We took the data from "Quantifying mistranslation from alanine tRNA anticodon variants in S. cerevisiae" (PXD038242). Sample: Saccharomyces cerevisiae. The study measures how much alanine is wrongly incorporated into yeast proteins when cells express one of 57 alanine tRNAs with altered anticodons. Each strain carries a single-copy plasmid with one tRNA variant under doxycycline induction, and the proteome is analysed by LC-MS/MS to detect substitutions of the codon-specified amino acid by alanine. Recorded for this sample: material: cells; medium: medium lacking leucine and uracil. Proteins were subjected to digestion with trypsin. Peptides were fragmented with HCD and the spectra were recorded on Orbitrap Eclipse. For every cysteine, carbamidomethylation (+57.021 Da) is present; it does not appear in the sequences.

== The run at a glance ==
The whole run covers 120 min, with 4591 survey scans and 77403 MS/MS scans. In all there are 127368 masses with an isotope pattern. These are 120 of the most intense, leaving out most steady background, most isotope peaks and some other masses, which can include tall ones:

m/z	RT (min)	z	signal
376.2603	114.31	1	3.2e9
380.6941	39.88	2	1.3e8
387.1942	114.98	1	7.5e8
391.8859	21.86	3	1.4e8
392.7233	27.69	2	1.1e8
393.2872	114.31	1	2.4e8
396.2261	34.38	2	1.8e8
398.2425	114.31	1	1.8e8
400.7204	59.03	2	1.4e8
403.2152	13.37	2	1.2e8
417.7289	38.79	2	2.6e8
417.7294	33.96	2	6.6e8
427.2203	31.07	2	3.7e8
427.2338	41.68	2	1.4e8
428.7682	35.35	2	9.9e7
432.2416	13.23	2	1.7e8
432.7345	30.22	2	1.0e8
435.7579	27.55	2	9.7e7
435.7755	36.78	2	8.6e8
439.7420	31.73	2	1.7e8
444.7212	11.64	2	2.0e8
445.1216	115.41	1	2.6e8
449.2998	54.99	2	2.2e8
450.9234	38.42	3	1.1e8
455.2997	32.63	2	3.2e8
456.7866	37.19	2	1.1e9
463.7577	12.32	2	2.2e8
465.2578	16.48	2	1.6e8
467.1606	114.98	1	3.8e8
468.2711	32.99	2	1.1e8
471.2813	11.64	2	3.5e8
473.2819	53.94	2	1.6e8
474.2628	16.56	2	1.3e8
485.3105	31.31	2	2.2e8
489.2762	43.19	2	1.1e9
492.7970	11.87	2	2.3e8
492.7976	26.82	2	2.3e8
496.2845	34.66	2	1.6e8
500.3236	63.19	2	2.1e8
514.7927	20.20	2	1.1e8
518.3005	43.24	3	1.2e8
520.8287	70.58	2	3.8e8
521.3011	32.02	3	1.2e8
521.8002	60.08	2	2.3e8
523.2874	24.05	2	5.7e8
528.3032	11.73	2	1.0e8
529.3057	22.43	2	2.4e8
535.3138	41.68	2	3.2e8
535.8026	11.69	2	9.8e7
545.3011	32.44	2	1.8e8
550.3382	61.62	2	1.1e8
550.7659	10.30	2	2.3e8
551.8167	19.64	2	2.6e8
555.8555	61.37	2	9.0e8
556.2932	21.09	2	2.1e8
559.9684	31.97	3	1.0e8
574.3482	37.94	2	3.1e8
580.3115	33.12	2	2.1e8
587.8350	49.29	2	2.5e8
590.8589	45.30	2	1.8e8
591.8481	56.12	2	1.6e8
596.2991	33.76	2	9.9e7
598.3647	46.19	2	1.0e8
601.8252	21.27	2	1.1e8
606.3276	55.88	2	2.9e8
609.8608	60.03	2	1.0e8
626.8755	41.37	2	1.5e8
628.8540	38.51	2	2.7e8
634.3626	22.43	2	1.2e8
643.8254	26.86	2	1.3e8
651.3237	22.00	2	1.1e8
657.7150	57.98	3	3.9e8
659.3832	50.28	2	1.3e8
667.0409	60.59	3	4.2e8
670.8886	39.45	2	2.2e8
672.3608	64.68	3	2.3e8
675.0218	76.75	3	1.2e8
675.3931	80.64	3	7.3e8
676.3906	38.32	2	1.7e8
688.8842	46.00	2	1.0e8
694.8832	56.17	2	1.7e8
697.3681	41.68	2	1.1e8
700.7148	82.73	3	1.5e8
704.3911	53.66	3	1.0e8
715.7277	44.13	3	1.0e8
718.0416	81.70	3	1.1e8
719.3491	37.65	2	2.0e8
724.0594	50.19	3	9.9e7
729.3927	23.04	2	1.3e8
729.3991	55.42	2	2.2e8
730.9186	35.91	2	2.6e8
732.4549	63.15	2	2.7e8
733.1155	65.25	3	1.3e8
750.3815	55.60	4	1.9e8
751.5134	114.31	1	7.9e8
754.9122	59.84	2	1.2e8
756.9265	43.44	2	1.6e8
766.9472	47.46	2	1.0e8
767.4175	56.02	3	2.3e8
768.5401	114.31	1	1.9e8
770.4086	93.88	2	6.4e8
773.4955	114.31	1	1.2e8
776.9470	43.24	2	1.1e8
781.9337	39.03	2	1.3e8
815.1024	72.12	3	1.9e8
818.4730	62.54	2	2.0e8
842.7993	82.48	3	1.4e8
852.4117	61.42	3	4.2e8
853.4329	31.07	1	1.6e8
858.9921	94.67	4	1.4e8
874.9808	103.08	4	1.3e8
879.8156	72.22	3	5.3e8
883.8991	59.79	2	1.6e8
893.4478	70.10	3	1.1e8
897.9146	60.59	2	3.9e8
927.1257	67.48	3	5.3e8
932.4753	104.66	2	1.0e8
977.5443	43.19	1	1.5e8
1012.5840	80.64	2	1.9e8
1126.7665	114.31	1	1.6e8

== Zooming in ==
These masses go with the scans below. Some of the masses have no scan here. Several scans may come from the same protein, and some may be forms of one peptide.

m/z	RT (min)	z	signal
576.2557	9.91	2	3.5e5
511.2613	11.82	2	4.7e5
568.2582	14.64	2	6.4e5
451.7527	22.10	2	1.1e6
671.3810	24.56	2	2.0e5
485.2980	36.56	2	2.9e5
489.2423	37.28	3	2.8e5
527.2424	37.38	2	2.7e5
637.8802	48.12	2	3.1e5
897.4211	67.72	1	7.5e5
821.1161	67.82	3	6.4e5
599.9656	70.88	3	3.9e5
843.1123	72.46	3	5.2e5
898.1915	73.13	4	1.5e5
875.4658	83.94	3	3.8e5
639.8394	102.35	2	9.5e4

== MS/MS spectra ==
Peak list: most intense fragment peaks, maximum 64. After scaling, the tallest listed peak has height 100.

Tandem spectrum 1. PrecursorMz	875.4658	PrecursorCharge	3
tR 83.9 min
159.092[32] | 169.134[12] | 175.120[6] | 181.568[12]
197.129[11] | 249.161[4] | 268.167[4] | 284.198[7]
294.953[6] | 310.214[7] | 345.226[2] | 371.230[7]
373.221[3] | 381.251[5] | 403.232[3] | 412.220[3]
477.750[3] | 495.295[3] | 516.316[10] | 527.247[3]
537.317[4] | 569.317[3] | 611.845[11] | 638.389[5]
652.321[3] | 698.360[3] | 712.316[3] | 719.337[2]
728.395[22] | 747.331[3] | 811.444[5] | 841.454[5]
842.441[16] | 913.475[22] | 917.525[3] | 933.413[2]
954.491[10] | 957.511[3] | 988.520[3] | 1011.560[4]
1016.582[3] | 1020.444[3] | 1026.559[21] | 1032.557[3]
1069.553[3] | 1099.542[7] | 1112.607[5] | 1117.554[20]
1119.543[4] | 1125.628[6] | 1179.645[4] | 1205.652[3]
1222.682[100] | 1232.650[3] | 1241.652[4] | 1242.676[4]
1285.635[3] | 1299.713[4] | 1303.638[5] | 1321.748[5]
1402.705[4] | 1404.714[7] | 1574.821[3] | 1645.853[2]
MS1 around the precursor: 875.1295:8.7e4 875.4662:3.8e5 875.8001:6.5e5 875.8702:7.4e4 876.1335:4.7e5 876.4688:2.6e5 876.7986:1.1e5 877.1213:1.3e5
Potential peptides:
* IK[+42.0106]SPK[+42.0106]GSDGYWVPVLANPDIVER: 75%
* something unlisted: 25%
Protein: Chitin synthase 3 (CHS3, P29465), if the peptide is right
Assignments: 159.092 immonium W; 169.134 internal-VP-CO; 175.120 y1; 197.129 internal-VP; 268.167 internal-PK[+42.0106]; 284.198 b2; 310.214 internal-PVL; 371.230 b3; 381.251 internal-PVLA; 403.232 y3; 412.220 internal-SPK[+42.0106]G; 477.750 b9 2+; 495.295 internal-PVLAN; 516.316 y4; 527.247 internal-PK[+42.0106]GSD; 611.845 y11 2+; 638.389 b5; 652.321 b11 2+; 728.395 y6; 842.441 y7; 913.475 y8; 954.491 b9; 988.520 b18-H2O 2+; 1026.559 y9; 1099.542 b10-H2O; 1117.554 b10; 1125.628 y10; 1205.652 y11-NH3; 1222.682 y11; 1285.635 b11-H2O; 1303.638 b11; 1321.748 y12; 1402.705 b12

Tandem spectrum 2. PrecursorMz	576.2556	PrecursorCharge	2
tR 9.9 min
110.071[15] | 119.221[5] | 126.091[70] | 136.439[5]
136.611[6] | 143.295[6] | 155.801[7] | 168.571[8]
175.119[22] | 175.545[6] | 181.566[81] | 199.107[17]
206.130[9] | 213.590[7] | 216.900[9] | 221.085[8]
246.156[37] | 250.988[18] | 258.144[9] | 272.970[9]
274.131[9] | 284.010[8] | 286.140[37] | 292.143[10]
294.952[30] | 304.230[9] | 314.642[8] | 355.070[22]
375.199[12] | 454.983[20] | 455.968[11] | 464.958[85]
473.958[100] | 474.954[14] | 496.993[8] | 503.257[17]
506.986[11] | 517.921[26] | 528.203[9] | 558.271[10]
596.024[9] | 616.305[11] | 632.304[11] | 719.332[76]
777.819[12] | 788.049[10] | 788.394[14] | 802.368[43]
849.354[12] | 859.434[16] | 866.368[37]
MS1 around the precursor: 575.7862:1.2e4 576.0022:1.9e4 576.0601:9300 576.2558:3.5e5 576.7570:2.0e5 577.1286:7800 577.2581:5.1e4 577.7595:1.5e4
Potential peptides:
* DK[+42.0106]M[+15.9949]SEQEAR: 98%
Protein: Carbon catabolite-derepressing protein kinase (SNF1, P06782)
Assignments: 126.091 immonium K(ac)-NH3; 175.119 y1; 246.156 y2; 258.144 a2; 286.140 b2; 375.199 y3; 503.257 y4; 632.304 y5; 719.332 y6; 802.368 y7-CH4SO; 866.368 y7

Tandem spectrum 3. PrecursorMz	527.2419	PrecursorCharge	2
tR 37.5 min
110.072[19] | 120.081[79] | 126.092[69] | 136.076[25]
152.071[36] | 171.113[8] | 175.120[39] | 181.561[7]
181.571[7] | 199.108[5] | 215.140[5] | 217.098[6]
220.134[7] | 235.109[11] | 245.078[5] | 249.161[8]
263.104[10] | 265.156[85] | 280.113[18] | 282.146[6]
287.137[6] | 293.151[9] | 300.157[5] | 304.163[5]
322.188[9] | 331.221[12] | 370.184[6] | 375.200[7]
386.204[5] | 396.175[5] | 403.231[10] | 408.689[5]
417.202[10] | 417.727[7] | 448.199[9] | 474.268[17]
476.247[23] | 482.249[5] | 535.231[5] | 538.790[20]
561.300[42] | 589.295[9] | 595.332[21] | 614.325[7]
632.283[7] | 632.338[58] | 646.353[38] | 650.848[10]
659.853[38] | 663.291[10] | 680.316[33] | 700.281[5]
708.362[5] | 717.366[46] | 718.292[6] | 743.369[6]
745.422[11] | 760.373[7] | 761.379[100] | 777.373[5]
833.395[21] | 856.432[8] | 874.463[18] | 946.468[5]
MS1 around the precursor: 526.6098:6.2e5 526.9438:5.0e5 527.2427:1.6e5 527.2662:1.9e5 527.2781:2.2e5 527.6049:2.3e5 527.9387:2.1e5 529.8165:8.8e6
Potential peptides:
* K[+42.0106]EESDSFVA: 25%
* something unlisted: 75%
Protein: Chitin synthase 3 (CHS3, P29465), if the peptide is right
Assignments: 120.081 immonium F; 126.092 immonium K(ac)-NH3; 171.113 y2-H2O; 282.146 b2-H2O; 300.157 b2; 700.281 b6-H2O; 718.292 b6

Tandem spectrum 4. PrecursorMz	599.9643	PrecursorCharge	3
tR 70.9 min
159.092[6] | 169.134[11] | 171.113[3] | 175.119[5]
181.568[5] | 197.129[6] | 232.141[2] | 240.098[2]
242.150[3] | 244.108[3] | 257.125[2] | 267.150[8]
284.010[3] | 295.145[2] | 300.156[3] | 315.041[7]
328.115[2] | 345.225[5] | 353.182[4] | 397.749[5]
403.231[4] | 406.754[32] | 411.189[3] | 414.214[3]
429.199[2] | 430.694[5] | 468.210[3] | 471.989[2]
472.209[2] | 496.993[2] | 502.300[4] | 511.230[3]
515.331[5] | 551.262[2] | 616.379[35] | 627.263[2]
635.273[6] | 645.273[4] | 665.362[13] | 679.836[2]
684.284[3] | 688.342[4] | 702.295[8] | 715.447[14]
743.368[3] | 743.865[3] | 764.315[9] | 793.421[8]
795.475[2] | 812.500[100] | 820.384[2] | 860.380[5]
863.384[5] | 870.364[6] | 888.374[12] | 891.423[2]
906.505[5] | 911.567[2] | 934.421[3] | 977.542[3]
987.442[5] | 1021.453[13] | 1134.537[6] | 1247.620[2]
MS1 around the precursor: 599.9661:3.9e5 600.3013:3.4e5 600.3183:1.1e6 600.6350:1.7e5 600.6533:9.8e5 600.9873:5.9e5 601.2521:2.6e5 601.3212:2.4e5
Potential peptides:
* FFQQIISAVEYCHR: 99%
Protein: Carbon catabolite-derepressing protein kinase (SNF1, P06782)
Assignments: 175.119 y1; 267.150 a2; 295.145 b2; 472.209 y3; 511.230 y8 2+; 551.262 b4; 635.273 y4; 679.836 y11-NH3 2+; 688.342 y11 2+; 743.368 y12-H2O 2+; 743.865 y12-NH3 2+; 764.315 y5; 863.384 y6; 934.421 y7; 1021.453 y8; 1134.537 y9; 1247.620 y10

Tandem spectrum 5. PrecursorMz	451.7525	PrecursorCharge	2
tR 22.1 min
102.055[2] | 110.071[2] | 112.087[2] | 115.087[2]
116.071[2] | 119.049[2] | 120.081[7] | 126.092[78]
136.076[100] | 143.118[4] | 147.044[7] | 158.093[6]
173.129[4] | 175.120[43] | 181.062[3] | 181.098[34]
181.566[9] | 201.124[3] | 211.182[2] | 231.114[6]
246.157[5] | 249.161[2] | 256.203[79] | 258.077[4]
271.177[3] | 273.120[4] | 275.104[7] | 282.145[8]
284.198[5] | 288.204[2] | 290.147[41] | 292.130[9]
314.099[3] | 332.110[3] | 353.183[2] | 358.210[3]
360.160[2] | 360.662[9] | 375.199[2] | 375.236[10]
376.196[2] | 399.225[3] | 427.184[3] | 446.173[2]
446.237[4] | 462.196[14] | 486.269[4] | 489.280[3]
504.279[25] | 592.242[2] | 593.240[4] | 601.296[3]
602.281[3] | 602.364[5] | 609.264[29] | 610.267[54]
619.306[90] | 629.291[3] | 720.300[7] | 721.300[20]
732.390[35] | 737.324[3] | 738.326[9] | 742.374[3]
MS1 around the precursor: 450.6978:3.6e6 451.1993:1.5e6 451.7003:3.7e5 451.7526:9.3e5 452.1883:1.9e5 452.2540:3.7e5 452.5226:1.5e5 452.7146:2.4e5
Potential peptides:
* K[+42.0106]IDESIR: 98%
Protein: Mitochondrial inner membrane m-AAA protease component YTA12 (YTA12, P40341)
Assignments: 102.055 immonium E; 112.087 immonium R-NH3; 126.092 immonium K(ac)-NH3; 143.118 a1; 158.093 y1-NH3; 175.120 y1; 256.203 a2; 271.177 y2-NH3; 284.198 b2; 288.204 y2; 314.099 internal-DES-H2O; 332.110 internal-DES; 358.210 y3-NH3; 375.236 y3; 399.225 b3; 486.269 y4-H2O; 504.279 y4; 601.296 y5-H2O; 602.281 y5-NH3; 619.306 y5; 732.390 y6

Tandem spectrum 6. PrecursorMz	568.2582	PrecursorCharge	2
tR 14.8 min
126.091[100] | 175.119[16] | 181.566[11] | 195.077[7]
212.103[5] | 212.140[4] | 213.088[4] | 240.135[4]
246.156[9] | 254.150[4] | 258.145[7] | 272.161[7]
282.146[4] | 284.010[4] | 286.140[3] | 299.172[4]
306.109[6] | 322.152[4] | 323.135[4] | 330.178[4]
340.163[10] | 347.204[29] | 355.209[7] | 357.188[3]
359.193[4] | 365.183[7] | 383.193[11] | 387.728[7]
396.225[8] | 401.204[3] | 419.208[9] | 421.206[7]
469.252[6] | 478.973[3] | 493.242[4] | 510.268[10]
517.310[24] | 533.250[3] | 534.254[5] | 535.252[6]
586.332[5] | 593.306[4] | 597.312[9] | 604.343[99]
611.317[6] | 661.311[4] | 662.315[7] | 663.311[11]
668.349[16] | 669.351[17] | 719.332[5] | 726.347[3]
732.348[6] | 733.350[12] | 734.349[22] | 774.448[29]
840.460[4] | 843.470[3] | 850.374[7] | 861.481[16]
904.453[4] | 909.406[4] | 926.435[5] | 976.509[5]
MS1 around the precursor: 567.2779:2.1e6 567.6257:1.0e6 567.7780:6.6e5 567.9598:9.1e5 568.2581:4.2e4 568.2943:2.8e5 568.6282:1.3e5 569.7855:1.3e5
Relative to scan 2, the neutral mass is about 15.99 Da lighter. Recurring here: that scan's b2, y1, y2 and y6. Moved by the same mass: that scan's y7 to 850.374.
Potential peptides:
* DK[+42.0106]MSEQEAR: 90%
Protein: Carbon catabolite-derepressing protein kinase (SNF1, P06782)
Assignments: 126.091 immonium K(ac)-NH3; 175.119 y1; 246.156 y2; 258.145 a2; 286.140 b2; 357.188 y3-H2O; 719.332 y6; 850.374 y7

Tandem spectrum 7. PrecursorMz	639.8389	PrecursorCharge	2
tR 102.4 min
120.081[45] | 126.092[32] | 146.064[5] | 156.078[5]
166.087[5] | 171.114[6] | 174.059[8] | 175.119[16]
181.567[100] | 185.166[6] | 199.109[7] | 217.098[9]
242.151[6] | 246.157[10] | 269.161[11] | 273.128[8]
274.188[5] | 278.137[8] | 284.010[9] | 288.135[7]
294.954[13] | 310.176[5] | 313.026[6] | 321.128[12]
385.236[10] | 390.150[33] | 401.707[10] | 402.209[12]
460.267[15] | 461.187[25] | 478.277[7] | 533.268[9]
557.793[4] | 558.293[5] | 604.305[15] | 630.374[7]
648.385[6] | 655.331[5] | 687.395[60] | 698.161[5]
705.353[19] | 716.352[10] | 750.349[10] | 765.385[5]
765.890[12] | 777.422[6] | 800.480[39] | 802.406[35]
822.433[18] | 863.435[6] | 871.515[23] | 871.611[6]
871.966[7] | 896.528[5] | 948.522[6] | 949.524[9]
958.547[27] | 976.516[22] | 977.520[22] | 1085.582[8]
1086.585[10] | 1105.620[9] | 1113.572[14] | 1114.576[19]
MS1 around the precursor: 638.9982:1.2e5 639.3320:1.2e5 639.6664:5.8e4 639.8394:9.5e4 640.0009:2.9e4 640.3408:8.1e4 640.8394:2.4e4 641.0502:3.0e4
Potential peptides:
* [+42.0106]-MFSALGK[+42.0106]WVR: 99%
Protein: Endoplasmic reticulum junction formation protein lunapark (LNP1, P38878)
Assignments: 120.081 immonium F; 126.092 immonium K(ac)-NH3; 146.064 a1; 174.059 b1; 175.119 y1; 242.151 internal-ALG; 274.188 y2; 321.128 b2; 390.150 b3-H2O; 460.267 y3; 461.187 b4-H2O; 630.374 y4; 687.395 y5; 800.480 y6; 871.515 y7; 958.547 y8; 1105.620 y9

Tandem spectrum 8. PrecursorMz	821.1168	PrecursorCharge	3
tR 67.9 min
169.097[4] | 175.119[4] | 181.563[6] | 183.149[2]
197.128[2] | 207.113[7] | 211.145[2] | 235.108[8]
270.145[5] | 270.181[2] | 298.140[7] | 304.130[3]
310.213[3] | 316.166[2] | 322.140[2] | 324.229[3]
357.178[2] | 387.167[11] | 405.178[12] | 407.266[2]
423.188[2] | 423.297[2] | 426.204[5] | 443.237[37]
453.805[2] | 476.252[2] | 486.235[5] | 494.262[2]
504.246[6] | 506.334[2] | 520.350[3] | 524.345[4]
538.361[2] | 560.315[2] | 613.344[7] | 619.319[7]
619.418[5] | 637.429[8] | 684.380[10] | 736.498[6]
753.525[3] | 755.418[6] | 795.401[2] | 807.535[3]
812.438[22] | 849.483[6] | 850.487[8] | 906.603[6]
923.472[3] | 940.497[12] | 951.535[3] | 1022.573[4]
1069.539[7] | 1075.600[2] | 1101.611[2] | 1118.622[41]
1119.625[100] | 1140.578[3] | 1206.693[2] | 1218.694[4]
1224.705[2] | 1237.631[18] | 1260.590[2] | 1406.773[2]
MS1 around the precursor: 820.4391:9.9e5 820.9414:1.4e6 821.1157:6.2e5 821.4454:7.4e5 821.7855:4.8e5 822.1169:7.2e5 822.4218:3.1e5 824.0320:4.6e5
Potential peptides:
* VPIITIVK[+42.0106]CGTPAEQGAAK[+42.0106]PGNR: 90%
Protein: Chitin synthase 3 (CHS3, P29465)
Assignments: 169.097 internal-PA; 175.119 y1; 183.149 internal-PI-CO; 197.128 b2; 211.145 internal-PI; 270.145 internal-TPA; 270.181 internal-VK[+42.0106]; 298.140 internal-PAE; 310.213 b3; 324.229 internal-PII; 423.297 b4; 443.237 y4; 453.805 b8 2+; 506.334 b5-H2O; 524.345 b5; 538.361 internal-PIITI; 613.344 y5; 619.319 y12 2+; 619.418 b6-H2O; 637.429 b6; 684.380 y6; 736.498 b7; 755.418 y7; 812.438 y8; 906.603 b8; 923.472 y9-NH3; 940.497 y9; 1069.539 y10; 1140.578 y11; 1206.693 b11-H2O; 1224.705 b11; 1237.631 y12

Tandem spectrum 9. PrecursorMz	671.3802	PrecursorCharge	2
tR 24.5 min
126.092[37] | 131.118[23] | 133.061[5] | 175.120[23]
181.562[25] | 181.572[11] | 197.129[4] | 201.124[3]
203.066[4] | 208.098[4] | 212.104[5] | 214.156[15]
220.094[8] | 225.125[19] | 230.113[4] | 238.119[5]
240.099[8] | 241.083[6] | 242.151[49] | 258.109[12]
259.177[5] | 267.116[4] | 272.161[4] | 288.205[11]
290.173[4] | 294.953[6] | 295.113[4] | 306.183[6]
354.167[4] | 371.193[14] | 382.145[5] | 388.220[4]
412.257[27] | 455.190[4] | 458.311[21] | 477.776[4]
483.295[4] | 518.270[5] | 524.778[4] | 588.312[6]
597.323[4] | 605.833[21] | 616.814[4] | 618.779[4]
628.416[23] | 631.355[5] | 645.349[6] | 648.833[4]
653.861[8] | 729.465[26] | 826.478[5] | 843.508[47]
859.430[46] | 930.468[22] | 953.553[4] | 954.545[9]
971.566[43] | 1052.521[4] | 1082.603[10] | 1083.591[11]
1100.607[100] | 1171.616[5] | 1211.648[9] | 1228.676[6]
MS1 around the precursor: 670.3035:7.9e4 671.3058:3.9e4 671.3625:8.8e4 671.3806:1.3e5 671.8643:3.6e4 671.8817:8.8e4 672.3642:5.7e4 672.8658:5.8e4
Potential peptides:
* LQEQNTK[+42.0106]K[+42.0106]LR: 90%
Protein: Transcription factor MBP1 (MBP1, P39678)
Assignments: 126.092 immonium K(ac)-NH3; 175.120 y1; 214.156 a2; 225.125 b2-NH3; 230.113 internal-QE-CO; 240.099 internal-QE-H2O; 242.151 b2; 258.109 internal-QE; 272.161 internal-TK[+42.0106]; 288.205 y2; 354.167 b3-NH3; 371.193 b3; 458.311 y3; 477.776 y7-NH3 2+; 605.833 y9-H2O 2+; 628.416 y4; 729.465 y5; 826.478 y6-NH3; 843.508 y6; 953.553 y7-H2O; 954.545 y7-NH3; 971.566 y7; 1082.603 y8-H2O; 1083.591 y8-NH3; 1100.607 y8; 1211.648 y9-NH3; 1228.676 y9

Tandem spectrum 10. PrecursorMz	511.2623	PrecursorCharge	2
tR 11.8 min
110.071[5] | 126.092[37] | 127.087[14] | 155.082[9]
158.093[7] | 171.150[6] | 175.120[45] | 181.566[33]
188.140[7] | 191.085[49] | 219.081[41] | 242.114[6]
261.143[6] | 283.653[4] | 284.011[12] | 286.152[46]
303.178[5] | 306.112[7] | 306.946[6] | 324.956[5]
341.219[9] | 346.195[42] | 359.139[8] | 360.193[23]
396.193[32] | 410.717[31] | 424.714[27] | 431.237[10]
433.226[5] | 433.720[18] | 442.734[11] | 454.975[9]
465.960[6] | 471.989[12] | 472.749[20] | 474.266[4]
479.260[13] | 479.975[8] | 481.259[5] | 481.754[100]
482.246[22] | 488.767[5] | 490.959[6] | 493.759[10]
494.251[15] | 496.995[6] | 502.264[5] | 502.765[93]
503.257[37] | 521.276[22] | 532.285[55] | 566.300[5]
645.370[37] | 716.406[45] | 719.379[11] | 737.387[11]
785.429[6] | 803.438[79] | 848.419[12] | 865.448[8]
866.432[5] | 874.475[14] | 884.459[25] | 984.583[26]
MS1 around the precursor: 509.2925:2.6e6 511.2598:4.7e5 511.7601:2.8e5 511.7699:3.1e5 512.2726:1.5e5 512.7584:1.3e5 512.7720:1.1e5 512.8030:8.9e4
Potential peptides:
* M[+15.9949]ASAITQQR: 99%
Protein: Carbon catabolite-derepressing protein kinase (SNF1, P06782)
Assignments: 155.082 b2-CH4SO; 158.093 y1-NH3; 175.120 y1; 191.085 a2; 219.081 b2; 242.114 b3-CH4SO; 286.152 y2-NH3; 303.178 y2; 306.112 b3; 359.139 b4-H2O; 431.237 y3; 479.260 p-CH4SO 2+; 532.285 y4; 645.370 y5; 716.406 y6; 785.429 y7-H2O; 803.438 y7; 874.475 y8

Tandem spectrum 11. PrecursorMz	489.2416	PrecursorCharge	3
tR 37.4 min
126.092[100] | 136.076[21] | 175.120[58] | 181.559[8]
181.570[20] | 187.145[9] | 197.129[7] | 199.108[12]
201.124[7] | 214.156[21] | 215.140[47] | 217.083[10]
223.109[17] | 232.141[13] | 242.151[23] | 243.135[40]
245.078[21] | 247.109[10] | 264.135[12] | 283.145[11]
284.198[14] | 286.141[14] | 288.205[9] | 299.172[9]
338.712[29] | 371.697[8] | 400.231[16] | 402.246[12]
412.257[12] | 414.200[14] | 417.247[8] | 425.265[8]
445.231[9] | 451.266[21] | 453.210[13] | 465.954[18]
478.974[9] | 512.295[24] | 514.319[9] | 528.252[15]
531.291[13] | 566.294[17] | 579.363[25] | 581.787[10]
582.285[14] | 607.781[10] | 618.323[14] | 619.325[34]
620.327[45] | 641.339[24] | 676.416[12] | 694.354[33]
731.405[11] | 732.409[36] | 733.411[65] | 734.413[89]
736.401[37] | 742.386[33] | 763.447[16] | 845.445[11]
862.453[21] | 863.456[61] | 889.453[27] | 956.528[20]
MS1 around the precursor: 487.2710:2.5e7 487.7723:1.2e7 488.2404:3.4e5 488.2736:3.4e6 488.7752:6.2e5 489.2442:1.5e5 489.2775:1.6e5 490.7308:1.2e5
Potential peptides:
* DK[+42.0106]QYFTESHLR: 99%
Protein: ATP-dependent helicase HRQ1 (HRQ1, Q05549)
Assignments: 126.092 immonium K(ac)-NH3; 136.076 immonium Y; 175.120 y1; 286.141 b2; 288.205 y2; 371.697 y6 2+; 414.200 b3; 425.265 y3; 445.231 y7 2+; 512.295 y4; 581.787 y9-H2O 2+; 582.285 y9-NH3 2+; 641.339 y5; 742.386 y6; 889.453 y7

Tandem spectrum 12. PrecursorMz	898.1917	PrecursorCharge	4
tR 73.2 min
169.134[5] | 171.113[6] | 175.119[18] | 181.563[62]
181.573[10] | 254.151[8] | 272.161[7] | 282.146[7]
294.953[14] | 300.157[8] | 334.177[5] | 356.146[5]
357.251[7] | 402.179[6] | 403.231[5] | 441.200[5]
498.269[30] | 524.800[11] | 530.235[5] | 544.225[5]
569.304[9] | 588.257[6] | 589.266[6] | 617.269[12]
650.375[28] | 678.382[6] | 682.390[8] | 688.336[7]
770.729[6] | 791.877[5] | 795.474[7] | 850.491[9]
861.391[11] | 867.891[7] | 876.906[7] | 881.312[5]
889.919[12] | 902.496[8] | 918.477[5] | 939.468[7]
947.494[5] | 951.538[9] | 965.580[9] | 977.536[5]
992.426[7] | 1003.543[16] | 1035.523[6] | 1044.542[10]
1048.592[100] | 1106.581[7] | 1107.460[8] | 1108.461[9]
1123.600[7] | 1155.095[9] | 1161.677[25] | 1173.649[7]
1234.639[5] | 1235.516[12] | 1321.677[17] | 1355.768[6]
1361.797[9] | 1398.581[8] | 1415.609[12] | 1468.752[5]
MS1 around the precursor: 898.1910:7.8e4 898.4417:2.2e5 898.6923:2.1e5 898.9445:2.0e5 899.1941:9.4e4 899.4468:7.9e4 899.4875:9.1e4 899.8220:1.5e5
Potential peptides:
* TYHQSPFMDQYK[+42.0106]EEDSTVSILPTSLPQIHR: 99%
Protein: Carbon catabolite-derepressing protein kinase (SNF1, P06782)
Assignments: 175.119 y1; 402.179 b3; 524.800 y9 2+; 530.235 b4; 544.225 internal-K[+42.0106]EED; 617.269 b5; 650.375 y5; 850.491 y7; 861.391 b7; 951.538 y8; 992.426 b8; 1048.592 y9; 1107.460 b9; 1108.461 b9 isotope; 1161.677 y10; 1235.516 b10; 1361.797 y12; 1398.581 b11

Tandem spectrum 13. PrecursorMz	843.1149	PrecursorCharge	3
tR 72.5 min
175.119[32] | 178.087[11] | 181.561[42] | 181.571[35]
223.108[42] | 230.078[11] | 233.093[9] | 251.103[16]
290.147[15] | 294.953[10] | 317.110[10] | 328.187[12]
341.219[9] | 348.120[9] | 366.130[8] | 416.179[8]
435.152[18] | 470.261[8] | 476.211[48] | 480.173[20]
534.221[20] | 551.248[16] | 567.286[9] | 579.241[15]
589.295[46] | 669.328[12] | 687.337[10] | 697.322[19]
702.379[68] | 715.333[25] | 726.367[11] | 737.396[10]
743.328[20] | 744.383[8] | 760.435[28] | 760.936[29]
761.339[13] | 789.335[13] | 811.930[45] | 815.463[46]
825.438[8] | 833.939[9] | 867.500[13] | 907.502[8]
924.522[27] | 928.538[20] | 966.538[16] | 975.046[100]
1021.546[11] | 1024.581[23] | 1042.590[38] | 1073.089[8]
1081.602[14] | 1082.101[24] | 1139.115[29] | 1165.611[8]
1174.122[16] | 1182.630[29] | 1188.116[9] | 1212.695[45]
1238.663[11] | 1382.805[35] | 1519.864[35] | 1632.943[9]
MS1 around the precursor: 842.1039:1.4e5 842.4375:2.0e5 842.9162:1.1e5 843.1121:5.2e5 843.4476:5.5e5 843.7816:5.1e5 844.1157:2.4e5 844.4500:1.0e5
Potential peptides:
* YSDNVTNTLHK[+42.0106]K[+42.0106]NLLLLGEDR: 90%
Protein: Chitin synthase 3 (CHS3, P29465)
Assignments: 175.119 y1; 223.108 a2; 230.078 internal-DN; 233.093 b2-H2O; 251.103 b2; 290.147 y2; 317.110 internal-SDN; 341.219 internal-K[+42.0106]K[+42.0106]; 348.120 b3-H2O; 366.130 b3; 416.179 internal-SDNV; 476.211 y4; 480.173 b4; 551.248 a5; 579.241 b5; 589.295 y5; 702.379 y6; 760.435 y12 2+; 760.936 y12 2+ isotope; 815.463 y7; 867.500 y14 2+; 924.522 y15 2+; 966.538 y16-NH3 2+; 975.046 y16 2+; 1024.581 y17 2+; 1042.590 y9; 1073.089 y18-NH3 2+; 1081.602 y18 2+; 1082.101 y18 2+ isotope; 1139.115 y19 2+; 1174.122 y20-NH3 2+; 1182.630 y20 2+; 1212.695 y10; 1382.805 y11; 1519.864 y12; 1632.943 y13

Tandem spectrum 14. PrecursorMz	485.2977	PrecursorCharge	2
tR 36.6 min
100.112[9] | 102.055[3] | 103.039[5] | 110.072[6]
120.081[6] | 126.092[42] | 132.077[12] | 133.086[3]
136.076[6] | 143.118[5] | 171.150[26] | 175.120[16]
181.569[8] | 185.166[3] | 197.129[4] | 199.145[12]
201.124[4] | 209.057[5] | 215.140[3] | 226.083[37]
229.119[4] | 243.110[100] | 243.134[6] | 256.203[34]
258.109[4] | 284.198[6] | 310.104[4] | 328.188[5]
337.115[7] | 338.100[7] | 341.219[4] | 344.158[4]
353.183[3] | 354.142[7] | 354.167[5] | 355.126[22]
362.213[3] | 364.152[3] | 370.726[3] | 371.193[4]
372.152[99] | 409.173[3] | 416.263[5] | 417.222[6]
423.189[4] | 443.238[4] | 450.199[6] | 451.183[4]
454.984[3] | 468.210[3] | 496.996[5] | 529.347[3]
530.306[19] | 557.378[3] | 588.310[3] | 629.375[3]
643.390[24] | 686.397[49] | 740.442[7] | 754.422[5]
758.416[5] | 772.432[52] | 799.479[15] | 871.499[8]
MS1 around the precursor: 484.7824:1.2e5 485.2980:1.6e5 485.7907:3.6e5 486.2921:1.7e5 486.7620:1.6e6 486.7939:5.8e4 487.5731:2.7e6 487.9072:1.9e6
Potential peptides:
* K[+42.0106]LGVNLQR: 99%
Protein: Transcription factor MBP1 (MBP1, P39678)
Assignments: 126.092 immonium K(ac)-NH3; 143.118 a1; 175.120 y1; 256.203 a2; 284.198 b2; 341.219 b3; 416.263 y3; 530.306 y4; 629.375 y5; 686.397 y6; 799.479 y7

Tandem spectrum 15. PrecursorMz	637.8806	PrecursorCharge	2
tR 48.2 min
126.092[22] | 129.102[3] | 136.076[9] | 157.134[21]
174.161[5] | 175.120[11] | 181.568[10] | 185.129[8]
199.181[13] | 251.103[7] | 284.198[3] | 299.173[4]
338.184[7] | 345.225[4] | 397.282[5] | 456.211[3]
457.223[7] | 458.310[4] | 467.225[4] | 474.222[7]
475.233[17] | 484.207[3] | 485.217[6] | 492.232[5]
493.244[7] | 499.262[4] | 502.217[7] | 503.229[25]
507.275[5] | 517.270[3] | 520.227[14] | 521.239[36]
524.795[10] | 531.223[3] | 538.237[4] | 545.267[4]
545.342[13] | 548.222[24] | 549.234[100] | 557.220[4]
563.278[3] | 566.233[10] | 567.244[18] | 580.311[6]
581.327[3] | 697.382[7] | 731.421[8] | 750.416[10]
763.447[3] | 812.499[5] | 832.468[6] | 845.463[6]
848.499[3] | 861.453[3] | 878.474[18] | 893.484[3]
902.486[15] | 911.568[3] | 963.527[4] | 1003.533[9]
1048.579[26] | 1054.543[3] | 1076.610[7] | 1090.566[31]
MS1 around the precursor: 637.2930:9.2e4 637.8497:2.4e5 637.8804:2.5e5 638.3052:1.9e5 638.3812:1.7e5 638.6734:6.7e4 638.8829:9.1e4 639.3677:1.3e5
Potential peptides:
* LIK[+42.0106]QK[+42.0106]LEYR: 90%
Protein: Transcription factor MBP1 (MBP1, P39678)
Assignments: 126.092 immonium K(ac)-NH3; 136.076 immonium Y; 175.120 y1; 199.181 a2; 338.184 y2; 397.282 b3; 467.225 y3; 524.795 y7 2+; 563.278 y4-NH3; 580.311 y4; 750.416 y5; 861.453 y6-NH3; 878.474 y6; 1048.579 y7

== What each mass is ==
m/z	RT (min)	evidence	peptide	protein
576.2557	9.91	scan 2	DK[+42.0106]M[+15.9949]SEQEAR	SNF1
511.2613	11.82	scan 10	M[+15.9949]ASAITQQR	SNF1
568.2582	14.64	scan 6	DK[+42.0106]MSEQEAR	SNF1
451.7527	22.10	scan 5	K[+42.0106]IDESIR	YTA12
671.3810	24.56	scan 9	LQEQNTK[+42.0106]K[+42.0106]LR	MBP1
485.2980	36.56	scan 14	K[+42.0106]LGVNLQR	MBP1
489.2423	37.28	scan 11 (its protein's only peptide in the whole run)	DK[+42.0106]QYFTESHLR	HRQ1 (rests on one peptide)
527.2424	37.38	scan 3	K[+42.0106]EESDSFVA (only a guess)	CHS3, if the peptide is right
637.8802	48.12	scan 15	LIK[+42.0106]QK[+42.0106]LEYR	MBP1
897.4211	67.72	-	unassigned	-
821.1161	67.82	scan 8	VPIITIVK[+42.0106]CGTPAEQGAAK[+42.0106]PGNR	CHS3
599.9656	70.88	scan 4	FFQQIISAVEYCHR	SNF1
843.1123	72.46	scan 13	YSDNVTNTLHK[+42.0106]K[+42.0106]NLLLLGEDR	CHS3
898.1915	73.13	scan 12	TYHQSPFMDQYK[+42.0106]EEDSTVSILPTSLPQIHR	SNF1
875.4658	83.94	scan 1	IK[+42.0106]SPK[+42.0106]GSDGYWVPVLANPDIVER (uncertain)	CHS3, if the peptide is right
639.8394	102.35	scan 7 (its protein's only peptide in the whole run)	[+42.0106]-MFSALGK[+42.0106]WVR	LNP1 (rests on one peptide)

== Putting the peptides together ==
- Scans 2, 4, 6, 10 and 12: 4 peptides of Carbon catabolite-derepressing protein kinase (SNF1, P06782). These scans cover residues 147-155, 157-170 and 441-479 of its 633 residues.
- Scans 8 and 13: 2 peptides of Chitin synthase 3 (CHS3, P29465). These scans cover residues 762-784 and 935-955 of its 1165 residues. Scans 1 and 3 may belong here too.
- Scans 9, 14 and 15: 3 peptides of Transcription factor MBP1 (MBP1, P39678). These scans cover residues 181-188, 694-703 and 712-720 of its 833 residues.